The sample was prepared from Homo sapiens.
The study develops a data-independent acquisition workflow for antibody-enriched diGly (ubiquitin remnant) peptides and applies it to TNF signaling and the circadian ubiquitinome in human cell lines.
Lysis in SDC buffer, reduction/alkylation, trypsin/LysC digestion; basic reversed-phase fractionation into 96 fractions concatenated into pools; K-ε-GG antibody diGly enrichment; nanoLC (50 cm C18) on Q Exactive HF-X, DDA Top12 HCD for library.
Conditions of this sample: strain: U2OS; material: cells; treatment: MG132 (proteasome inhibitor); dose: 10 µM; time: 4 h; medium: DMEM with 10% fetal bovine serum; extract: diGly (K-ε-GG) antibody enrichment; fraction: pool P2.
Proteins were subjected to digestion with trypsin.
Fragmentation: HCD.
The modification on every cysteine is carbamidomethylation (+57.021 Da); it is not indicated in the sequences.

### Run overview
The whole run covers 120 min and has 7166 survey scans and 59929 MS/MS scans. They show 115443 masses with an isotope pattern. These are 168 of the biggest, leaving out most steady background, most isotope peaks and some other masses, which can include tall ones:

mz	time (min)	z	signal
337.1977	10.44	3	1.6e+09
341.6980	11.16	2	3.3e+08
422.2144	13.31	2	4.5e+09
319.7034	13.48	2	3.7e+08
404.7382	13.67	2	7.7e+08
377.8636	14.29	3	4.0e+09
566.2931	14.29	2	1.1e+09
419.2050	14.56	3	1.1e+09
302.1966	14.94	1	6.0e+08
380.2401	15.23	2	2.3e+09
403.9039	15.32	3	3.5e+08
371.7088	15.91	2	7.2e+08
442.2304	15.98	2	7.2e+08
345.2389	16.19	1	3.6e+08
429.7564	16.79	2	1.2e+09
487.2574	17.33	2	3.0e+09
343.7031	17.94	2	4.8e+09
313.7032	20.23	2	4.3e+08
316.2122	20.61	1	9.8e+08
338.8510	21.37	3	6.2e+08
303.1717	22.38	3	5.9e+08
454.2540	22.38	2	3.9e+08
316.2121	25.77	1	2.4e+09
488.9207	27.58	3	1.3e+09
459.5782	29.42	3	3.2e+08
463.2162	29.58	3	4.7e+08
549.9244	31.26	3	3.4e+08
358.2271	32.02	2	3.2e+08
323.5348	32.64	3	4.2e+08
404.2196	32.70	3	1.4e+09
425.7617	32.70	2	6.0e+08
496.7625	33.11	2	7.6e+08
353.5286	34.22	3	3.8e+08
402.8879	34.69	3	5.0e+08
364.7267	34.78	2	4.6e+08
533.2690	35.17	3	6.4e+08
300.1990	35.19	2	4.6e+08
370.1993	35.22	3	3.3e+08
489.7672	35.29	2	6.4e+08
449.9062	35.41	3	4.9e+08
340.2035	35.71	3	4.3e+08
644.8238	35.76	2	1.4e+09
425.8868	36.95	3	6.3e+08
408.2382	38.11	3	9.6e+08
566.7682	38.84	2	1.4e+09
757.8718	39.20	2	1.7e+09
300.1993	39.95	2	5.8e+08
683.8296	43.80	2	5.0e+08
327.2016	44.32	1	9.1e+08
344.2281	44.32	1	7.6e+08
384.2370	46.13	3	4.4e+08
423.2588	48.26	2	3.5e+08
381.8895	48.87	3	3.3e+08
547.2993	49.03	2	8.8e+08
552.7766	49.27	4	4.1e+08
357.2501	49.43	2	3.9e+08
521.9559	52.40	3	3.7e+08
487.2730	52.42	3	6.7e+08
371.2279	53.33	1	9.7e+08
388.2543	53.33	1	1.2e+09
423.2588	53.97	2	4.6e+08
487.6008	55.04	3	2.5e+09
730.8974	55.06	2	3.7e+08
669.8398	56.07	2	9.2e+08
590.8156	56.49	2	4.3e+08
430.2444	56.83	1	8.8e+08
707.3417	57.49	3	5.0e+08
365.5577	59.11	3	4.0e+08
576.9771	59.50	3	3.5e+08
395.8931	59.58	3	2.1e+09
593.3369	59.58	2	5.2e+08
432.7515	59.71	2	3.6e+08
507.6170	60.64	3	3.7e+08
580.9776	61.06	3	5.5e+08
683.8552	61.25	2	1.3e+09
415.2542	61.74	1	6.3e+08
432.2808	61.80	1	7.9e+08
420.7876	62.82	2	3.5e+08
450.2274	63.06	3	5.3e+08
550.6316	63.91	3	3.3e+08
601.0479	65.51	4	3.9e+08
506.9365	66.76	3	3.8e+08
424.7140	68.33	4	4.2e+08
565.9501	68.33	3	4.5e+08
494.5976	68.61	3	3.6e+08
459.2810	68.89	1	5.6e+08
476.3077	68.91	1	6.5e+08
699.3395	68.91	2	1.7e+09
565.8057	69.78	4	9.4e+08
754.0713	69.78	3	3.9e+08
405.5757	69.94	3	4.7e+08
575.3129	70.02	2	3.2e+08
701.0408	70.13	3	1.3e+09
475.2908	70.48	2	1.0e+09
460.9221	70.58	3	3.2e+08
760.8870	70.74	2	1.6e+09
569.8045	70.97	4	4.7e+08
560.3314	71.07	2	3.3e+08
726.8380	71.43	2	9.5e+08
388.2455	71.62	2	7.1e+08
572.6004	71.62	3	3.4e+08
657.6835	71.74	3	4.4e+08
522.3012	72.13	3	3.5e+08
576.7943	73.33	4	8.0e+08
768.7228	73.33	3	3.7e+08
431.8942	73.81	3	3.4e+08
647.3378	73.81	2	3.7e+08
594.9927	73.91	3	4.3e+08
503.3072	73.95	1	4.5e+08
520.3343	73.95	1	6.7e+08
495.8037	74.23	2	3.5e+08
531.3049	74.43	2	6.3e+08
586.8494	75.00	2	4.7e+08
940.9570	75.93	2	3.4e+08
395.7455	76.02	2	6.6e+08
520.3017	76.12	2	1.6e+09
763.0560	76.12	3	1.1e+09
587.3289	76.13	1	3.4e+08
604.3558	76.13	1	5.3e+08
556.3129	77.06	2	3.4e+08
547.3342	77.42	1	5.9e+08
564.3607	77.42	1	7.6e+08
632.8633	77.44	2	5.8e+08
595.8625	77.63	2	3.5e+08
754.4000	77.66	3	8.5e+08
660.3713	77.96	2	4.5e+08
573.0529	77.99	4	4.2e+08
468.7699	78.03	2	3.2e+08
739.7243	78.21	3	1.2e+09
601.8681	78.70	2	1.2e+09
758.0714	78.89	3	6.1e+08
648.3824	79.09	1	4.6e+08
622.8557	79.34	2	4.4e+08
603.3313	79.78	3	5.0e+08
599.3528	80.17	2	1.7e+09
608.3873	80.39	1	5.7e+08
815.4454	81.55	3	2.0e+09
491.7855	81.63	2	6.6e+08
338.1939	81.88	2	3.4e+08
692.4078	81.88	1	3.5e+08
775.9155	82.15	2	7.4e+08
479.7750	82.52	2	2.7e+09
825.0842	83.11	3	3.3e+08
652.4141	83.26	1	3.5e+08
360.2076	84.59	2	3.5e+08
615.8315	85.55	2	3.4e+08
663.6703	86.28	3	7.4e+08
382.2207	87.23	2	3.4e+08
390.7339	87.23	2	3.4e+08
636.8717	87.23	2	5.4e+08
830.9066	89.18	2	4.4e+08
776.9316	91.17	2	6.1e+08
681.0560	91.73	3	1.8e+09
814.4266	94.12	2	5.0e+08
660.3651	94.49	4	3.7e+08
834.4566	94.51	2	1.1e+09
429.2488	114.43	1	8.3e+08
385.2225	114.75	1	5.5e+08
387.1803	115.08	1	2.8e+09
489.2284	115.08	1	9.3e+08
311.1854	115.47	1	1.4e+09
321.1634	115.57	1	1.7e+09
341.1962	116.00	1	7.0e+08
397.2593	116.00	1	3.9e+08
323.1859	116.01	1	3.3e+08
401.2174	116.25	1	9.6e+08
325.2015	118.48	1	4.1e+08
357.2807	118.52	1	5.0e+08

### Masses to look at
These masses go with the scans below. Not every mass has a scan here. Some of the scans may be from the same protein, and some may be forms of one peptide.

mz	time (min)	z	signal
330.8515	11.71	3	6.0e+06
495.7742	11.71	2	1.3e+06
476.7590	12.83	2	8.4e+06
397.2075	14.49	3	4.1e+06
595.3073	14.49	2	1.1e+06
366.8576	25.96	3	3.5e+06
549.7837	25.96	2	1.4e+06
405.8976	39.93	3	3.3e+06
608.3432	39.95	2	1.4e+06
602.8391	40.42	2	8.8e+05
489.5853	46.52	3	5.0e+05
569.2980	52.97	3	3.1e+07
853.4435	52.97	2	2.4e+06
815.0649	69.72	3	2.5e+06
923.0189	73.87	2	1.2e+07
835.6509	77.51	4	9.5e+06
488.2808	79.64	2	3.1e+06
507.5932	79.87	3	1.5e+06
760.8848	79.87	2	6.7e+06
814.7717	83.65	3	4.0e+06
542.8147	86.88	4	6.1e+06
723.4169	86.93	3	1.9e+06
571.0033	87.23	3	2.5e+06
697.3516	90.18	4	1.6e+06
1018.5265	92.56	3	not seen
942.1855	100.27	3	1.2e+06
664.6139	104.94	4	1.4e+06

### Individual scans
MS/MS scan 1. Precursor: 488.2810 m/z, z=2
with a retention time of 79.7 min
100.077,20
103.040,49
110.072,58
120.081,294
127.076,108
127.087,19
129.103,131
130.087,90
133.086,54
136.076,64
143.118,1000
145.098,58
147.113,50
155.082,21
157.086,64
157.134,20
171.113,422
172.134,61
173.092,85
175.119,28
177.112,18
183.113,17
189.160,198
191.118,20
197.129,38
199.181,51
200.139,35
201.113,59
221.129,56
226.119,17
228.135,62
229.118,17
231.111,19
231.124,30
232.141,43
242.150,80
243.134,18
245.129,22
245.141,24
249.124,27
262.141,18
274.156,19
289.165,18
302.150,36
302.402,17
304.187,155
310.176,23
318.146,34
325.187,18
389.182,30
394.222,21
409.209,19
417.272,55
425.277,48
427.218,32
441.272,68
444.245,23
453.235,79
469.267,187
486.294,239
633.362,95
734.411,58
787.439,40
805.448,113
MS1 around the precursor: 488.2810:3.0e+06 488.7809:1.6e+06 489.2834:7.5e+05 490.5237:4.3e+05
Best hit: VAAMKRSGR [25%]
Annotation:
143.118	a2
171.113	b2
175.119	y1
232.141	y2
242.150	b3
394.222	y7-H2O²⁺
734.411	y6
787.439	y7-H2O
805.448	y7

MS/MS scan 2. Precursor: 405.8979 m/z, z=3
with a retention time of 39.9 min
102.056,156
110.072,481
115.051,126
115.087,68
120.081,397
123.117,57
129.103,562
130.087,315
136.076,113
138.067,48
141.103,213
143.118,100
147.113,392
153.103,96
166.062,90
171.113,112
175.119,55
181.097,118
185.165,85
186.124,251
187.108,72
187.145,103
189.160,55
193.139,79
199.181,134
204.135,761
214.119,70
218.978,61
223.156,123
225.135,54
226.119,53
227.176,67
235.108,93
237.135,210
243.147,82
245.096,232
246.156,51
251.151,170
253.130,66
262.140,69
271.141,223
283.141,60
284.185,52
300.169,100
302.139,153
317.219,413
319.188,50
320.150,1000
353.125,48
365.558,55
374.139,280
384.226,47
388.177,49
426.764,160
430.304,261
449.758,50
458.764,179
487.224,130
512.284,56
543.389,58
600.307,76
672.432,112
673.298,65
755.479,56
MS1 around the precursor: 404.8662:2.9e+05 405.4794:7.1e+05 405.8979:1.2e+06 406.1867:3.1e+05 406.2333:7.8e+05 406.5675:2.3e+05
Best hit: GK[+114.0429]PM[+15.9949]ELIIGK [99%]
Annotation:
102.056	immonium E
129.103	y1-H2O
130.087	y1-NH3
147.113	y1
186.124	y2-H2O
187.108	y2-NH3
204.135	y2
283.141	b2-NH3
300.169	b2
317.219	y3
374.139	int PM[+15.9949]E
426.764	y8-CH4SO²⁺
430.304	y4
449.758	y8-H2O²⁺
458.764	y8²⁺
487.224	int PM[+15.9949]EL
543.389	y5
600.307	int PM[+15.9949]ELI
672.432	y6
673.298	b5

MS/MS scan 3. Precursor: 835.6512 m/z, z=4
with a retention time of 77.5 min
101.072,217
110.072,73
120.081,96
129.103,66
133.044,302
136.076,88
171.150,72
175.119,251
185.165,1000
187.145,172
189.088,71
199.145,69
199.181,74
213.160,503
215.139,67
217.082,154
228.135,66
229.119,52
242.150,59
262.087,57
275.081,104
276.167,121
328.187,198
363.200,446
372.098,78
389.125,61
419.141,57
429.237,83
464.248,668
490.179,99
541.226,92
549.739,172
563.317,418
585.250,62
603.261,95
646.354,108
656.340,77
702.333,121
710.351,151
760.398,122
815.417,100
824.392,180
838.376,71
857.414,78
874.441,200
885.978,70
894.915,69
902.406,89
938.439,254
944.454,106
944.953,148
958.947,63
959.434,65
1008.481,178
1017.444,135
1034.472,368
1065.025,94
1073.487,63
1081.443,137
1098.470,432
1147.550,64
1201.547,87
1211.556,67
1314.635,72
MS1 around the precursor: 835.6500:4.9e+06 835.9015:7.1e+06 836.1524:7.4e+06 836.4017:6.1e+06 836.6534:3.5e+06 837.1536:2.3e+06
Best hit: VLDTSDALK[+114.0429]AFHDM[+15.9949]GGVQLICNNM[+15.9949]VTSTR [99%]
Annotation:
101.072	immonium Q
110.072	immonium H
120.081	immonium F
133.044	immonium C(cam)
175.119	y1
185.165	a2
189.088	int TS
213.160	b2
217.082	int DT
228.135	int VQ
229.119	int LD
242.150	int QL
262.087	int NM[+15.9949]
275.081	int CN
276.167	y2
328.187	b3
363.200	y3
389.125	int CNN
419.141	int DTSD
429.237	b4
464.248	y4
541.226	y9-NH3²⁺
549.739	y9²⁺
563.317	y5
646.354	y6-CH4SO
702.333	b7
710.351	y6
760.398	y7-CH4SO
815.417	b8
824.392	y7
874.441	y8-CH4SO
894.915	b16²⁺
938.439	y8
944.454	b17²⁺
944.953	b17²⁺ iso1
1008.481	b18²⁺
1034.472	y9-CH4SO
1065.025	b19²⁺
1081.443	y9-NH3
1098.470	y9
1147.550	y10-CH4SO
1211.556	y10

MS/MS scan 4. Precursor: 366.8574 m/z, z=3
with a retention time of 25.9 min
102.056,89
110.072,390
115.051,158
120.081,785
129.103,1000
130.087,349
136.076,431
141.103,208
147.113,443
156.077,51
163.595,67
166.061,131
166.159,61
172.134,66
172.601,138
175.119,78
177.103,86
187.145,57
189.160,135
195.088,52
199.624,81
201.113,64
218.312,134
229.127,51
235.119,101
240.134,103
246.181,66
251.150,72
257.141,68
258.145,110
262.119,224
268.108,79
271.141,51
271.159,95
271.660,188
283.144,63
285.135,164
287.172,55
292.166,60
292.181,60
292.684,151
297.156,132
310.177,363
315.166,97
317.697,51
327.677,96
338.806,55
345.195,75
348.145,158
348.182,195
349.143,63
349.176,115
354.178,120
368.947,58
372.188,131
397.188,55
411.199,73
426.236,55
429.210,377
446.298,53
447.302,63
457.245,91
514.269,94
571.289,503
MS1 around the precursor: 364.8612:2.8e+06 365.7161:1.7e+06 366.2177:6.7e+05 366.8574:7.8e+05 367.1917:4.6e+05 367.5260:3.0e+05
Best hit: K[+114.0429]EGVGGFYK [99%]
Annotation:
102.056	immonium E
120.081	immonium F
129.103	y1-H2O
130.087	y1-NH3
136.076	immonium Y
147.113	y1
229.127	y3²⁺
262.119	int GGF
271.141	int GVGG
292.166	y2-H2O
310.177	y2
354.178	b2-H2O
372.188	b2
411.199	b3-H2O
429.210	b3
457.245	y3
514.269	y4
571.289	y5

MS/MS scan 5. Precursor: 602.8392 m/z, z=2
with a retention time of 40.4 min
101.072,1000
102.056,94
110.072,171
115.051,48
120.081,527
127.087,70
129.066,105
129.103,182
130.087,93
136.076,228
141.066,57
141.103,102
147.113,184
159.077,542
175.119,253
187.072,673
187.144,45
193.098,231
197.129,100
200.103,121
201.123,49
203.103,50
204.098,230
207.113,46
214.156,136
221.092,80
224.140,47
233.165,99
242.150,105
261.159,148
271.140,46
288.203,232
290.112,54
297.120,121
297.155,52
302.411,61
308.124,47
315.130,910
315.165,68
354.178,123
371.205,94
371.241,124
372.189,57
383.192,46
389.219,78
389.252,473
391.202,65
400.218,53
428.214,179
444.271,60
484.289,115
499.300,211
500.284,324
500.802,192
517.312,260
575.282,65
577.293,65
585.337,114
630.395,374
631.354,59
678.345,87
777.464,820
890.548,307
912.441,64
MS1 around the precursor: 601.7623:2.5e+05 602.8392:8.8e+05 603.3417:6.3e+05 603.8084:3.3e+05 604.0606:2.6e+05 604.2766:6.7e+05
Best hit: DAQIFIQK[+114.0429]K [50%]; alternatively DAQLFIQK[+114.0429]K [50%]
The I/L forms fit the peaks equally well.
Annotation for the first candidate:
101.072	immonium Q
120.081	immonium F
129.103	y1-H2O
130.087	y1-NH3
147.113	y1
159.077	a2
187.072	b2
200.103	int AQ
214.156	int QI-CO
233.165	int IF-CO
242.150	int QI
261.159	int IF
297.120	b3-H2O
315.130	b3
371.205	int QK[+114.0429]
371.241	y2-H2O
389.219	int QIF
389.252	y2
400.218	a4
428.214	b4
484.289	int IQK[+114.0429]
499.300	y3-H2O
500.284	y3-NH3
517.312	y3
575.282	b5
630.395	y4
631.354	int FIQK[+114.0429]
777.464	y5
890.548	y6

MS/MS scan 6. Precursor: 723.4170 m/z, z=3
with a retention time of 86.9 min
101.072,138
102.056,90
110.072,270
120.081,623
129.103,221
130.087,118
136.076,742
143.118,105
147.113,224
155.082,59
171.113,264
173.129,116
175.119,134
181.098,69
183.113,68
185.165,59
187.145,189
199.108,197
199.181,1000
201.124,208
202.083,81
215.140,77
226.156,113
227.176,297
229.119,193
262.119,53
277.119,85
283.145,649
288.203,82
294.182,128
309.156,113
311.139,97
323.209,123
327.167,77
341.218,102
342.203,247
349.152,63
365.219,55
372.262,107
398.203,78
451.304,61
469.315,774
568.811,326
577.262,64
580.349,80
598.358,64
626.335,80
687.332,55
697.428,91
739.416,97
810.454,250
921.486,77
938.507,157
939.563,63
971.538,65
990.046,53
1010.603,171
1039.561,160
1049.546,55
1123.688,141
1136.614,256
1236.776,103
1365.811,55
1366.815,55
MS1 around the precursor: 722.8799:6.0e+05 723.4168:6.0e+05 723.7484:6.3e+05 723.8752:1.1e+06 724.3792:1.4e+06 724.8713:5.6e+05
Best hit: ILDLSNFEILAK[+114.0429]VEPPKK [99%]
Annotation:
102.056	immonium E
120.081	immonium F
129.103	y1-H2O
130.087	y1-NH3
147.113	y1
199.181	a2
227.176	b2
323.209	int PPK
342.203	b3
349.152	int SNF
372.262	y3
451.304	y4-H2O
469.315	y4
580.349	y5-H2O
598.358	y5
697.428	y6
939.563	y7
971.538	y16²⁺
1010.603	y8
1123.688	y9
1236.776	y10
1365.811	y11
1366.815	y11 iso1

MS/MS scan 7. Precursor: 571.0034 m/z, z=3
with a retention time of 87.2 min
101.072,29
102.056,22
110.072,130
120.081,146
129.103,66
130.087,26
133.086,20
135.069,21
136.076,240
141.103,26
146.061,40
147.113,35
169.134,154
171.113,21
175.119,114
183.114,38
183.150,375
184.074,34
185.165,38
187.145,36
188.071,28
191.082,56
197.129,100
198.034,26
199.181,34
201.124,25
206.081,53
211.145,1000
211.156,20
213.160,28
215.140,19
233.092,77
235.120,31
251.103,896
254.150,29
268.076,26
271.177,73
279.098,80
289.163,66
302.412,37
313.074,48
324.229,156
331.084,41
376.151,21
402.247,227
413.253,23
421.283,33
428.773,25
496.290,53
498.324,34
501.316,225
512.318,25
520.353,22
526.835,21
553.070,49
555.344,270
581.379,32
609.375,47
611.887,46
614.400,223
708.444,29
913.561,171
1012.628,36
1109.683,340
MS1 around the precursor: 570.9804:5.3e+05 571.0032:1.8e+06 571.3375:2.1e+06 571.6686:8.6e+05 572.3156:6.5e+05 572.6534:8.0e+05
Best hit: DYPLIPVGK[+114.0429]LVLNR [99%]
Annotation:
136.076	immonium Y
169.134	int PV-CO
175.119	y1
183.150	int PL-CO
185.165	int LV-CO
197.129	int PV
211.145	int PL
213.160	int LV
251.103	a2
254.150	int PVG
279.098	b2
289.163	y2
324.229	int PLI
376.151	b3
402.247	y3
413.253	int GK[+114.0429]L
421.283	int PLIP
428.773	y6²⁺
496.290	int PVGK[+114.0429]
501.316	y4
512.318	int VGK[+114.0429]L
520.353	int PLIPV
555.344	y9²⁺
609.375	int PVGK[+114.0429]L
611.887	y10²⁺
614.400	y5
708.444	y12-NH3²⁺
913.561	y7
1012.628	y8
1109.683	y9

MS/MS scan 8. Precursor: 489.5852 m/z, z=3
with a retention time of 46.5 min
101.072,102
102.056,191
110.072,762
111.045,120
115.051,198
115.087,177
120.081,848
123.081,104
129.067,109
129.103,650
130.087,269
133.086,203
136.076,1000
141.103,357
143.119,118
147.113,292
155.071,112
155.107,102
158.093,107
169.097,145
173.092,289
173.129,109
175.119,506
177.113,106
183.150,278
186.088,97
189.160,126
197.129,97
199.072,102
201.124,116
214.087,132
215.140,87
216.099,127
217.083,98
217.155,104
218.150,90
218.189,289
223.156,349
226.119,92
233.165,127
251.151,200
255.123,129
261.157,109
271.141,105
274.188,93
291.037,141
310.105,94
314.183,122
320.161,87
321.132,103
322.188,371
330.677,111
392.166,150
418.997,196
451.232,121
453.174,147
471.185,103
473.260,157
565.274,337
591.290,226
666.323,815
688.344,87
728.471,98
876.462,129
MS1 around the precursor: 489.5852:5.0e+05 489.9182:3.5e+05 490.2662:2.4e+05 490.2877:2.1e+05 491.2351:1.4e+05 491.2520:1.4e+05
Best hit: GGYK[+114.0429]APITNEFR [99%]
Annotation:
102.056	immonium E
115.051	b2
120.081	immonium F
136.076	immonium Y
158.093	y1-NH3
175.119	y1
226.119	y3²⁺
322.188	y2
451.232	y3
565.274	y4
591.290	b5
666.323	y5
688.344	b6
876.462	y7

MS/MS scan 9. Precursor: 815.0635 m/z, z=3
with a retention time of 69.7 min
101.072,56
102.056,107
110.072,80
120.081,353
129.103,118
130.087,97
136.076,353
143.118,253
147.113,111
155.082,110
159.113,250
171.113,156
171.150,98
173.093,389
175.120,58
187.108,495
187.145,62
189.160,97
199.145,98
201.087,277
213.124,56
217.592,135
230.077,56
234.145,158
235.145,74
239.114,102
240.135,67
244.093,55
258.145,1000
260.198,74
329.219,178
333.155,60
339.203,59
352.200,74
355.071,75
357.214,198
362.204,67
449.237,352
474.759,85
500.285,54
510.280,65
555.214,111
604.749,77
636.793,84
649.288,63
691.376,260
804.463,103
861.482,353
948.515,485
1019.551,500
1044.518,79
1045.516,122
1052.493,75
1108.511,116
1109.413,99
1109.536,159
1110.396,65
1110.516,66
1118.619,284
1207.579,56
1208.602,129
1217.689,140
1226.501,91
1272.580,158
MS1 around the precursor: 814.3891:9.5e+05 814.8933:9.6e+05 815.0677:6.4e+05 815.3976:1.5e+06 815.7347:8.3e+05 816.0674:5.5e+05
Best hit: AEN[+0.9840]GFQDNYSVVVASGLK[+114.0429]SQSK [70%]; alternatively AENGFQDN[+0.9840]YSVVVASGLK[+114.0429]SQSK [15%]
Annotation for the first candidate:
101.072	immonium Q
102.056	immonium E
120.081	immonium F
129.103	y1-H2O
130.087	y1-NH3
136.076	immonium Y
143.118	int VA-CO
147.113	y1
159.113	int SV-CO
171.113	int VA
171.150	int VV-CO
173.093	a2
187.108	int SV
199.145	int VV
201.087	b2
230.077	int DN
234.145	y2
240.135	int VAS-H2O
244.093	int QD
258.145	int VAS
333.155	int GFQ
357.214	int VVAS
362.204	y3
449.237	y4
474.759	y8²⁺
500.285	int SGLK[+114.0429]
510.280	y9²⁺
691.376	y5
804.463	y6
861.482	y7
948.515	y8
1019.551	y9
1109.413	b10-H2O
1110.396	b10-NH3
1118.619	y10
1217.689	y11
1226.501	b11

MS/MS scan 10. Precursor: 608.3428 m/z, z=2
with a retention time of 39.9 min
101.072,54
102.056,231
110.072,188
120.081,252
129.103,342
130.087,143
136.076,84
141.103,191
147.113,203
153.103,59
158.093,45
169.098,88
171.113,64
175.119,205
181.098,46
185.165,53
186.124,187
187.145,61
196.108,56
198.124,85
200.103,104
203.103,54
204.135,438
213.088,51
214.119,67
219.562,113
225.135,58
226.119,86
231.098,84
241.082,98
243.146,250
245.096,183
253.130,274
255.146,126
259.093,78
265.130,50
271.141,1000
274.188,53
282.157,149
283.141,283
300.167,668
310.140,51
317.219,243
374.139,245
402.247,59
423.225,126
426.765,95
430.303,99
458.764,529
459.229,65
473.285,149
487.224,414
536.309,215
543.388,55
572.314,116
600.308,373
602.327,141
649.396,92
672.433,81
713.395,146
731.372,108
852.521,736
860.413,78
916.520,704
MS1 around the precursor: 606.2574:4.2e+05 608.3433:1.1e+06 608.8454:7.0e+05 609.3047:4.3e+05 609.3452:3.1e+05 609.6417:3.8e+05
Same neutral mass as scan 2, in a different charge state and at about the same time. The peaks in common include scan 2's b2, y1, y2, y3, y4, y5, y6 and y8²⁺.
Best hit: GK[+114.0429]PM[+15.9949]ELIIGK [99%]
Annotation:
102.056	immonium E
129.103	y1-H2O
130.087	y1-NH3
147.113	y1
186.124	y2-H2O
204.135	y2
282.157	b2-H2O
283.141	b2-NH3
300.167	b2
317.219	y3
374.139	int PM[+15.9949]E
426.765	y8-CH4SO²⁺
430.303	y4
458.764	y8²⁺
487.224	int PM[+15.9949]EL
543.388	y5
600.308	int PM[+15.9949]ELI
672.433	y6
713.395	int PM[+15.9949]ELII
852.521	y8-CH4SO
916.520	y8

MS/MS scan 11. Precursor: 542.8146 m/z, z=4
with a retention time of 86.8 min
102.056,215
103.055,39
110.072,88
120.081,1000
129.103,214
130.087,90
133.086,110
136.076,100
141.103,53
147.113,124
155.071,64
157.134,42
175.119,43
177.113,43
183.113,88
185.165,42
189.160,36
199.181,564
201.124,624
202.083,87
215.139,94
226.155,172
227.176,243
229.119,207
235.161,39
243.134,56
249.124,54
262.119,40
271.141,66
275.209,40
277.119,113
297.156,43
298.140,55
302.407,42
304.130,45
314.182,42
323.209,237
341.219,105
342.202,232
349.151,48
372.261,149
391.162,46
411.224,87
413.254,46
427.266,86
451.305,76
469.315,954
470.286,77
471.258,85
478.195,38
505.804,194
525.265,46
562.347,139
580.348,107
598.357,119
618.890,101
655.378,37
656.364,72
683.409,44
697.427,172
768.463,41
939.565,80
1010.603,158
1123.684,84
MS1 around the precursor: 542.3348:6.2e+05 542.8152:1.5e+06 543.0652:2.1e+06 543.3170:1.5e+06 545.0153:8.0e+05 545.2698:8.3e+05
Same neutral mass as scan 6, in a different charge state and at about the same time. Shared peaks include that scan's y1, y3, y4, y5, y6, y7, y8 and y9.
Best hit: ILDLSNFEILAK[+114.0429]VEPPKK [99%]
Annotation:
102.056	immonium E
120.081	immonium F
129.103	y1-H2O
130.087	y1-NH3
147.113	y1
183.113	int LS-H2O
199.181	a2
201.124	int LS
202.083	int SN
215.139	int EI-CO
226.155	int PK
227.176	b2
229.119	int LD
235.161	y4²⁺
243.134	int EI
249.124	int FE-CO
262.119	int NF
275.209	y2
277.119	int FE
314.182	int AK[+114.0429]
323.209	int PPK
342.202	b3
349.151	int SNF
372.261	y3
391.162	int NFE
413.254	int AK[+114.0429]V
427.266	int LAK[+114.0429]
451.305	y4-H2O
469.315	y4
470.286	y7²⁺
471.258	int K[+114.0429]VE
478.195	int SNFE
505.804	y8²⁺
562.347	y9²⁺
580.348	y5-H2O
598.357	y5
618.890	y10²⁺
656.364	b6
683.409	y11²⁺
697.427	y6
939.565	y7
1010.603	y8
1123.684	y9

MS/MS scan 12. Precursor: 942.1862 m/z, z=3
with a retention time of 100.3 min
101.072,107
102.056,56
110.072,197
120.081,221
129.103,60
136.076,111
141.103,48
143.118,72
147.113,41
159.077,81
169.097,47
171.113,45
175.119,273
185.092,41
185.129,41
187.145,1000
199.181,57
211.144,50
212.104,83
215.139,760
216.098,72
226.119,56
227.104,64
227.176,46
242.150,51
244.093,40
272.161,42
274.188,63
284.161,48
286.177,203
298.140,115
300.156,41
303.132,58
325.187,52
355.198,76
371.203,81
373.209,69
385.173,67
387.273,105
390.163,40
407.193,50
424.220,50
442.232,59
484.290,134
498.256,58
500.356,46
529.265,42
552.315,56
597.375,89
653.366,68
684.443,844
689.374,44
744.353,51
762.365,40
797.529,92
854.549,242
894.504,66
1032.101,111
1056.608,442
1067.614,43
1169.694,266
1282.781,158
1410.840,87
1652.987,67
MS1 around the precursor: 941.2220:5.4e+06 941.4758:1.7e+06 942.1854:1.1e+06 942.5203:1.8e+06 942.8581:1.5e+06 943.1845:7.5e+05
Best hit: TLASSSQSPEAIK[+114.0429]QLLDSGLPSLLVR [99%]
Annotation:
101.072	immonium Q
102.056	immonium E
143.118	int GL-CO
159.077	int AS
171.113	int GL
175.119	y1
185.092	int SP
185.129	int LA
187.145	a2
199.181	int LL-CO
211.144	int LP
215.139	b2
216.098	int SQ
227.104	int PE
227.176	int LL
242.150	int QL
272.161	int LAS
274.188	y2
286.177	b3
298.140	int PEA
303.132	int SSQ
355.198	b4-H2O
371.203	int K[+114.0429]Q
373.209	b4
385.173	int SPEA
387.273	y3
390.163	int SSSQ
442.232	b5-H2O
484.290	int IK[+114.0429]Q
500.356	y4
529.265	b6-H2O
597.375	int IK[+114.0429]QL
653.366	int PEAIK[+114.0429]
684.443	y6
744.353	b8-H2O
762.365	b8
797.529	y7
854.549	y8
1032.101	y18²⁺
1056.608	y10
1169.694	y11
1282.781	y12
1410.840	y13
1652.987	y14

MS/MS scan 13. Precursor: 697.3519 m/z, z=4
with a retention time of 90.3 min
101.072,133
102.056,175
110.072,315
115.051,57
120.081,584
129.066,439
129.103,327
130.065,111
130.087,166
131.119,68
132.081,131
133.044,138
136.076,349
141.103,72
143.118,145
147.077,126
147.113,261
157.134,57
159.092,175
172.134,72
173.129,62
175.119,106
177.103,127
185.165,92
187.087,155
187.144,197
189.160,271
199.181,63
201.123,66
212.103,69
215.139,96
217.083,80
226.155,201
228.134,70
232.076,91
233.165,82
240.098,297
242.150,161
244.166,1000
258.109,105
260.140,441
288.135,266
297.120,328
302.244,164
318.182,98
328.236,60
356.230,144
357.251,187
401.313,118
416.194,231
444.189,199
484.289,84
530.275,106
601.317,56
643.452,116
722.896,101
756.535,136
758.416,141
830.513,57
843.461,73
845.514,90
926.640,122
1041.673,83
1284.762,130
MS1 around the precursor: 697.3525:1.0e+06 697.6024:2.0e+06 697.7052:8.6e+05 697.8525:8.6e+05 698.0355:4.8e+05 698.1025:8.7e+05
Best hit: TWK[+114.0429]LQTDSNSWDEHVFELVLPK [90%]
Annotation:
101.072	immonium Q
102.056	immonium E
110.072	immonium H
120.081	immonium F
129.103	y1-H2O
130.087	y1-NH3
147.113	y1
159.092	immonium W
226.155	y2-H2O
244.166	y2
260.140	a2
288.135	b2
357.251	y3
484.289	int K[+114.0429]LQ
530.275	b3
845.514	y7

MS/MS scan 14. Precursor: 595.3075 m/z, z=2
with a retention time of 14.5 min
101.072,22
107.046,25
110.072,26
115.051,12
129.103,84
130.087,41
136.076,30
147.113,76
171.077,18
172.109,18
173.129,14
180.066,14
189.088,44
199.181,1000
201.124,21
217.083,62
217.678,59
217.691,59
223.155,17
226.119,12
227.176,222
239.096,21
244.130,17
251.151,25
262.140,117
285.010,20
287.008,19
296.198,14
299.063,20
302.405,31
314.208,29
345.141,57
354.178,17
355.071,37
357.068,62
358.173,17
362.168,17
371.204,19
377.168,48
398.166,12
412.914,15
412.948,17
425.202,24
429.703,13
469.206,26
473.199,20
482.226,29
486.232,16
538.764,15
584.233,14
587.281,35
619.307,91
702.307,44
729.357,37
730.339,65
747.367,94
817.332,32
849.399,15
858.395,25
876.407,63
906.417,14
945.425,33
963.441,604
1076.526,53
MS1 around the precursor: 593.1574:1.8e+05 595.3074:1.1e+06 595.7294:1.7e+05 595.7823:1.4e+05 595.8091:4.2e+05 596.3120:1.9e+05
Best hit: LISEQK[+114.0429]DDK [99%]
Annotation:
101.072	immonium Q
129.103	y1-H2O
130.087	y1-NH3
147.113	y1
173.129	int IS-CO
189.088	int SE-CO
199.181	a2
201.124	int IS
217.083	int SE
227.176	b2
244.130	y2-H2O
262.140	y2
296.198	b3-H2O
314.208	b3
345.141	int SEQ
358.173	int K[+114.0429]D
371.204	int QK[+114.0429]
377.168	y3
429.703	y6-H2O²⁺
473.199	int K[+114.0429]DD
482.226	y7²⁺
486.232	int QK[+114.0429]D
538.764	y8²⁺
587.281	int SEQK[+114.0429]
619.307	y4
729.357	y5-H2O
730.339	y5-NH3
747.367	y5
858.395	y6-H2O
876.407	y6
945.425	y7-H2O
963.441	y7
1076.526	y8

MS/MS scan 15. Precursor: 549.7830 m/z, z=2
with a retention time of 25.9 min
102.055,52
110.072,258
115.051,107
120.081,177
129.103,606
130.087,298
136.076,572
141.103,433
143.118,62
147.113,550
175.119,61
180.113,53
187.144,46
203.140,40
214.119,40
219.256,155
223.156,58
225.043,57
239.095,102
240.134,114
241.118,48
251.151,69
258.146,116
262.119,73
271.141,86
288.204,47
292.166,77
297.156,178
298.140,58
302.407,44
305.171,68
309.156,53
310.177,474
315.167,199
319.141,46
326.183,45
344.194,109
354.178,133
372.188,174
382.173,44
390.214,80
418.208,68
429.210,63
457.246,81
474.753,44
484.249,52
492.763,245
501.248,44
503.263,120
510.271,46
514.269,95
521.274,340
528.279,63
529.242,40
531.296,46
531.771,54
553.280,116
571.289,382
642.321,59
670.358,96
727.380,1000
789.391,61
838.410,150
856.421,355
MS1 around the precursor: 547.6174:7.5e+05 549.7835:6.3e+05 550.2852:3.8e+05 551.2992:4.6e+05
Same neutral mass as scan 4, at another charge and at about the same time. The peaks in common include scan 4's b2, b3, y1, y2, y3, y4 and y5.
Best hit: K[+114.0429]EGVGGFYK [99%]
Annotation:
102.055	immonium E
115.051	int GG
120.081	immonium F
129.103	y1-H2O
130.087	y1-NH3
136.076	immonium Y
147.113	y1
214.119	int GVG
262.119	int GGF
271.141	int GVGG
292.166	y2-H2O
310.177	y2
344.194	a2
354.178	b2-H2O
372.188	b2
429.210	b3
457.246	y3
510.271	b4-H2O
514.269	y4
528.279	b4
571.289	y5
642.321	b6
670.358	y6
727.380	y7
789.391	b7
838.410	y8-H2O
856.421	y8

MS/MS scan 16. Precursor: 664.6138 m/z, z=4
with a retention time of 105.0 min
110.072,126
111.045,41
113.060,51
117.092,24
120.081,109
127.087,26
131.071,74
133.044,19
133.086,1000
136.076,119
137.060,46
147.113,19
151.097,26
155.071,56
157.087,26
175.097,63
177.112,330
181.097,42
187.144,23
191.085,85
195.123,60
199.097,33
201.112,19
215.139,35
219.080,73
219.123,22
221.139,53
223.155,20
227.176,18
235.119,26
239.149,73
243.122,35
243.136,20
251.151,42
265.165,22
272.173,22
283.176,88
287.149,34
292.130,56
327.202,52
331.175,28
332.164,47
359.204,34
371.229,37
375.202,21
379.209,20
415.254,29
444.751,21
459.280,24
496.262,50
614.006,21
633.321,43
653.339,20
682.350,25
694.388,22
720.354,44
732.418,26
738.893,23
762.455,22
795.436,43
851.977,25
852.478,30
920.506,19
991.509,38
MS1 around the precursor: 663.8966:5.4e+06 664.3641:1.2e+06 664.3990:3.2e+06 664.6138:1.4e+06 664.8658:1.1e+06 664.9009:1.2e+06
Best hit: M[+15.9949]ALEIGALHLILVCLSALSHHSPR via the M+1 peak [99%]
Annotation:
110.072	immonium H
133.044	immonium C(cam)
191.085	a2
219.080	b2
272.173	y2
331.175	y9³⁺
332.164	b3
359.204	y3
379.209	int GALH
496.262	y4
614.006	y16³⁺
633.321	y5
682.350	y12²⁺
694.388	y19³⁺
720.354	y6
738.893	y13²⁺
795.436	y14²⁺
851.977	y15²⁺
852.478	y15²⁺ iso1
920.506	y16²⁺
991.509	y9

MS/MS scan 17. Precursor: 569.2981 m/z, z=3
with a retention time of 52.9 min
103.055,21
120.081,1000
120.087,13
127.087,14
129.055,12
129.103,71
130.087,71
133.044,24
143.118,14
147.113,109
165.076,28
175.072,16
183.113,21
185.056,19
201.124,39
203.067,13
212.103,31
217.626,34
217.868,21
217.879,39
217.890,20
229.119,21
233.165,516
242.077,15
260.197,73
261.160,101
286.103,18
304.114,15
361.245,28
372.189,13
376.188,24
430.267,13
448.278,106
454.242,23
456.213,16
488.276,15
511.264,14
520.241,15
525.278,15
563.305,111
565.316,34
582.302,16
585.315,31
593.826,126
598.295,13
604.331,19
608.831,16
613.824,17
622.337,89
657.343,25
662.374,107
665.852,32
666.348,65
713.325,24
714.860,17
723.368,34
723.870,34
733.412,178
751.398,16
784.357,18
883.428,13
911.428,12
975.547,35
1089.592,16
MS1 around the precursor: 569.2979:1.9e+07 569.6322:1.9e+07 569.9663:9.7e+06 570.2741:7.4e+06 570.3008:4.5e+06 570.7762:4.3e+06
Best hit: FLDSGPNK[+114.0429]AVDSTLK [99%]
Annotation:
120.081	immonium F
129.103	y1-H2O
130.087	y1-NH3
147.113	y1
175.072	int DS-CO
185.056	int DS-H2O
201.124	int LD-CO
203.067	int DS
212.103	int PN
229.119	int LD
233.165	a2
260.197	y2
261.160	b2
286.103	int DST-H2O
304.114	int DST
361.245	y3
376.188	b3
430.267	y4-H2O
448.278	y4
454.242	int PNK[+114.0429]
488.276	y8²⁺
511.264	int GPNK[+114.0429]
520.241	b5
525.278	int PNK[+114.0429]A
563.305	y5
585.315	y10-NH3²⁺
593.826	y10²⁺
613.824	y11-NH3²⁺
622.337	y11²⁺
657.343	y12-NH3²⁺
662.374	y6
665.852	y12²⁺
713.325	b7-H2O
714.860	y13-NH3²⁺
723.368	y13²⁺
723.870	y13²⁺ iso1
733.412	y7
975.547	y8
1089.592	y9

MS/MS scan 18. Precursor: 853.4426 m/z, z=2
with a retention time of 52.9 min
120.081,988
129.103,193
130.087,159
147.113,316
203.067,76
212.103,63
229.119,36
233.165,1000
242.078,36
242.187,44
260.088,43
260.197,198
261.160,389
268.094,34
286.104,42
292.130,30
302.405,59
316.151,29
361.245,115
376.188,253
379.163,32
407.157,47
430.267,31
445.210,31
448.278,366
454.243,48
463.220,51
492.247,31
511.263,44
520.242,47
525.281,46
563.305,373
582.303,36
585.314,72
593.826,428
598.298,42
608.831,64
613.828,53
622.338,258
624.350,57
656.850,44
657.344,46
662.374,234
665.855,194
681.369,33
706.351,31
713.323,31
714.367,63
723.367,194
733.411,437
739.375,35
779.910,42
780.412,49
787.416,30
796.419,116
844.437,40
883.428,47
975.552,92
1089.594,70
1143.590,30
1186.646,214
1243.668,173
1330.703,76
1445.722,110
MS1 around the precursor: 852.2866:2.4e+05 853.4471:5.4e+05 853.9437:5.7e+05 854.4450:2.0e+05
The same neutral mass as scan 17, at another charge and at about the same time. Recurring here: scan 17's y6, y7, y8, y9, y10²⁺, y11²⁺, y12²⁺ and y13²⁺.
Best hit: FLDSGPNK[+114.0429]AVDSTLK [99%]
Annotation:
120.081	immonium F
129.103	y1-H2O
130.087	y1-NH3
147.113	y1
203.067	int DS
212.103	int PN
229.119	int LD
233.165	a2
242.078	int DSG-H2O
242.187	y2-H2O
260.088	int DSG
260.197	y2
261.160	b2
316.151	int LDS
361.245	y3
376.188	b3
430.267	y4-H2O
445.210	b4-H2O
448.278	y4
454.243	int PNK[+114.0429]
463.220	b4
492.247	a5
511.263	int GPNK[+114.0429]
520.242	b5
525.281	int PNK[+114.0429]A
563.305	y5
585.314	y10-NH3²⁺
593.826	y10²⁺
613.828	y11-NH3²⁺
622.338	y11²⁺
624.350	int PNK[+114.0429]AV
656.850	y12-H2O²⁺
657.344	y12-NH3²⁺
662.374	y6
665.855	y12²⁺
713.323	b7-H2O
714.367	y13-H2O²⁺
723.367	y13²⁺
733.411	y7
739.375	int PNK[+114.0429]AVD
779.910	y14²⁺
780.412	y14²⁺ iso1
844.437	precursor-H2O²⁺
975.552	y8
1089.594	y9
1143.590	b10
1186.646	y10
1243.668	y11
1330.703	y12
1445.722	y13

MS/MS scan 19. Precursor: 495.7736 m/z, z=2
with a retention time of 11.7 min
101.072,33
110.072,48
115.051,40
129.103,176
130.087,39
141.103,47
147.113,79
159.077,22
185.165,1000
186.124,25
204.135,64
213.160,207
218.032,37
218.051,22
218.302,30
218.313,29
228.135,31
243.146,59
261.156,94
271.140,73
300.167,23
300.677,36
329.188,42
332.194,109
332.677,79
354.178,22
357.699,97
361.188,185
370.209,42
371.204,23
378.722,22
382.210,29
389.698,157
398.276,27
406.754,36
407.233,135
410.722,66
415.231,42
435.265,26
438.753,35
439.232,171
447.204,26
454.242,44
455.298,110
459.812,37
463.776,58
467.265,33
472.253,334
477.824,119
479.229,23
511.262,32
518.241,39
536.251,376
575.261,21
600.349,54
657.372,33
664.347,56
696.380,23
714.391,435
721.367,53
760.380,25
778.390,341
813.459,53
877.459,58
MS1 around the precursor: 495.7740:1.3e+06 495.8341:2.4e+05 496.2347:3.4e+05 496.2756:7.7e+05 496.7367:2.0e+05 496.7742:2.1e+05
Best hit: LVK[+114.0429]GM[+15.9949]AGGK [99%]
Annotation:
115.051	int GG
129.103	y1-H2O
130.087	y1-NH3
147.113	y1
185.165	a2
186.124	y2-H2O
204.135	y2
213.160	b2
243.146	y3-H2O
261.156	y3
300.167	int K[+114.0429]G
332.194	y4
357.699	y7-CH4SO²⁺
389.698	y7²⁺
407.233	y8-CH4SO²⁺
415.231	y5-CH4SO
439.232	y8²⁺
447.204	int K[+114.0429]GM[+15.9949]
455.298	b3
463.776	precursor-CH4SO²⁺
472.253	y6-CH4SO
479.229	y5
518.241	int K[+114.0429]GM[+15.9949]A
536.251	y6
714.391	y7-CH4SO
778.390	y7
813.459	y8-CH4SO
877.459	y8

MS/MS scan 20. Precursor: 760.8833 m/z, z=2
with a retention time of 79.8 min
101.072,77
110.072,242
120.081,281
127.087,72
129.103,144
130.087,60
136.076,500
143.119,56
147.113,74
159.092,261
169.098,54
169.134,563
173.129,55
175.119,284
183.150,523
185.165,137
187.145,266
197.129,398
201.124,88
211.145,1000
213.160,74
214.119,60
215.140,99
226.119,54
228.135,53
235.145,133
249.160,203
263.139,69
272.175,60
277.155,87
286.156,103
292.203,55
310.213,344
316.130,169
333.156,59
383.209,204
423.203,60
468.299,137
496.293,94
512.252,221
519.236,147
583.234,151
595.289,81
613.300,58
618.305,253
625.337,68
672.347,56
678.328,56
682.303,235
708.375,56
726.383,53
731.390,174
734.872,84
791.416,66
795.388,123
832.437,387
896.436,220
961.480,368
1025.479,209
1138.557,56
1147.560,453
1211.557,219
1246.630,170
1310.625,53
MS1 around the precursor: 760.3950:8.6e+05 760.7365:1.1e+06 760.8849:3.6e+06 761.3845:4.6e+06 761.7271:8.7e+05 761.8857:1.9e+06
Best hit: LPVWETIVCTM[+15.9949]R [99%]
Annotation:
159.092	immonium W
175.119	y1
183.150	a2
211.145	b2
292.203	b3-H2O
310.213	b3
383.209	int PVW
423.203	y3
468.299	a4
496.293	b4
512.252	int PVWE
519.236	y4-CH4SO
583.234	y4
613.300	int PVWET
618.305	y5-CH4SO
625.337	b5
682.303	y5
708.375	b6-H2O
726.383	b6
731.390	y6-CH4SO
795.388	y6
832.437	y7-CH4SO
896.436	y7
961.480	y8-CH4SO
1025.479	y8
1147.560	y9-CH4SO
1211.557	y9
1246.630	y10-CH4SO
1310.625	y10

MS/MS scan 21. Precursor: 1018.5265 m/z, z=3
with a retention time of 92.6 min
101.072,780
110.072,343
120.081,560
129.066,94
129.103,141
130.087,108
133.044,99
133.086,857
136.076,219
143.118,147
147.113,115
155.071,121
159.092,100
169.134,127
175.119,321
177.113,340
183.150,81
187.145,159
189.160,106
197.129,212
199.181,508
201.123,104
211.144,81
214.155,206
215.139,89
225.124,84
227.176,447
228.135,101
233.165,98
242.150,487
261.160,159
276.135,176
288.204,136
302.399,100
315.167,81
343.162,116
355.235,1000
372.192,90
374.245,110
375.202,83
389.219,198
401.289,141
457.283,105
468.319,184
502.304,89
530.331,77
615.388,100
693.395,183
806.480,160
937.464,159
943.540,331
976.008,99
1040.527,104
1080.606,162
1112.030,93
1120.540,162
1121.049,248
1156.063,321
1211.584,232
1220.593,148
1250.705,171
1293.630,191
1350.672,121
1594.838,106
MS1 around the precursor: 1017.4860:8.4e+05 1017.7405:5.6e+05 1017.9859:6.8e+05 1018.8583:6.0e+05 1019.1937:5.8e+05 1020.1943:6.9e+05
Best hit: LLQLFQACENLENTEGLHHLYEIIR [99%]
Annotation:
101.072	immonium Q
110.072	immonium H
120.081	immonium F
133.044	immonium C(cam)
136.076	immonium Y
175.119	y1
199.181	a2
214.155	int LQ-CO
227.176	b2
228.135	int NL
233.165	int LF-CO
242.150	int LQ
261.160	int LF
276.135	int FQ
288.204	y2
355.235	b3
389.219	int QLF
401.289	y3
468.319	b4
502.304	int LQLF
530.331	y4
615.388	b5
693.395	y5
806.480	y6
943.540	y7
976.008	y16²⁺
1040.527	y17²⁺
1080.606	y8
1112.030	y18-NH3²⁺
1120.540	y18²⁺
1121.049	y18²⁺ iso1
1156.063	y19²⁺
1211.584	y20-NH3²⁺
1250.705	y10
1293.630	y21²⁺
1594.838	y13

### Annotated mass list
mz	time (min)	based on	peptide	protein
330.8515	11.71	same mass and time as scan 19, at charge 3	LVK[+114.0429]GM[+15.9949]AGGK	BIRC6
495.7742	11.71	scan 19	LVK[+114.0429]GM[+15.9949]AGGK	BIRC6
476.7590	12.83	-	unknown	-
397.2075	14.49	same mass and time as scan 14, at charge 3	LISEQK[+114.0429]DDK	BIRC6
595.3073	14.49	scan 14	LISEQK[+114.0429]DDK	BIRC6
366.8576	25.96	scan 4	K[+114.0429]EGVGGFYK	SLC25A32
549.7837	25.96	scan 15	K[+114.0429]EGVGGFYK	SLC25A32
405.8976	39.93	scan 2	GK[+114.0429]PM[+15.9949]ELIIGK	AIP
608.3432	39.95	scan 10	GK[+114.0429]PM[+15.9949]ELIIGK	AIP
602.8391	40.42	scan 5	DAQIFIQK[+114.0429]K (I or L uncertain)	CAT
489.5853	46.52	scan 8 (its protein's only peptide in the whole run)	GGYK[+114.0429]APITNEFR	AMMECR1 (rests on one peptide)
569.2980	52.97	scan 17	FLDSGPNK[+114.0429]AVDSTLK	BIRC6
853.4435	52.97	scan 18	FLDSGPNK[+114.0429]AVDSTLK	BIRC6
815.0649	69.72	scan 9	AEN[+0.9840]GFQDNYSVVVASGLK[+114.0429]SQSK (uncertain)	BIRC6
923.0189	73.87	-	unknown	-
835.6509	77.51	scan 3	VLDTSDALK[+114.0429]AFHDM[+15.9949]GGVQLICNNM[+15.9949]VTSTR	BIRC6
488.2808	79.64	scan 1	VAAMKRSGR (only a guess)	BIRC6, if the peptide is right
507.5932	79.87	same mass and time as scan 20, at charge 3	LPVWETIVCTM[+15.9949]R	AIP
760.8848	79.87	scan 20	LPVWETIVCTM[+15.9949]R	AIP
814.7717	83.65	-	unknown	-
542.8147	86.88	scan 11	ILDLSNFEILAK[+114.0429]VEPPKK	BIRC6
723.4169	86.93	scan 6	ILDLSNFEILAK[+114.0429]VEPPKK	BIRC6
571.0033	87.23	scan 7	DYPLIPVGK[+114.0429]LVLNR	CAT
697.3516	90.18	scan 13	TWK[+114.0429]LQTDSNSWDEHVFELVLPK	BIRC6
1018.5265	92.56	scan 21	LLQLFQACENLENTEGLHHLYEIIR	PPP4R3B
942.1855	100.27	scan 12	TLASSSQSPEAIK[+114.0429]QLLDSGLPSLLVR	BIRC6
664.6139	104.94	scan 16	M[+15.9949]ALEIGALHLILVCLSALSHHSPR via the M+1 peak	BIRC6

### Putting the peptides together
- Scans 2, 10 and 20: 2 peptides of AH receptor-interacting protein (AIP, O00170). These scans cover residues 57-66 and 70-81 of its 330 residues.
- Scans 3, 6, 9, 11, 12, 13, 14, 16, 17, 18 and 19: 9 peptides of Dual E2 ubiquitin-conjugating enzyme/E3 ubiquitin-protein ligase BIRC6 (BIRC6, Q9NR09). These scans cover residues 914-931, 1076-1097, 1208-1216, 3088-3116, 3132-3146, 3612-3637, 3883-3891, 3904-3925 and 4237-4260 of its 4857 residues. Scan 1 may belong here too.
- Scans 5 and 7: 2 peptides of Catalase (CAT, P04040). These scans cover residues 307-320 and 469-477 of its 527 residues.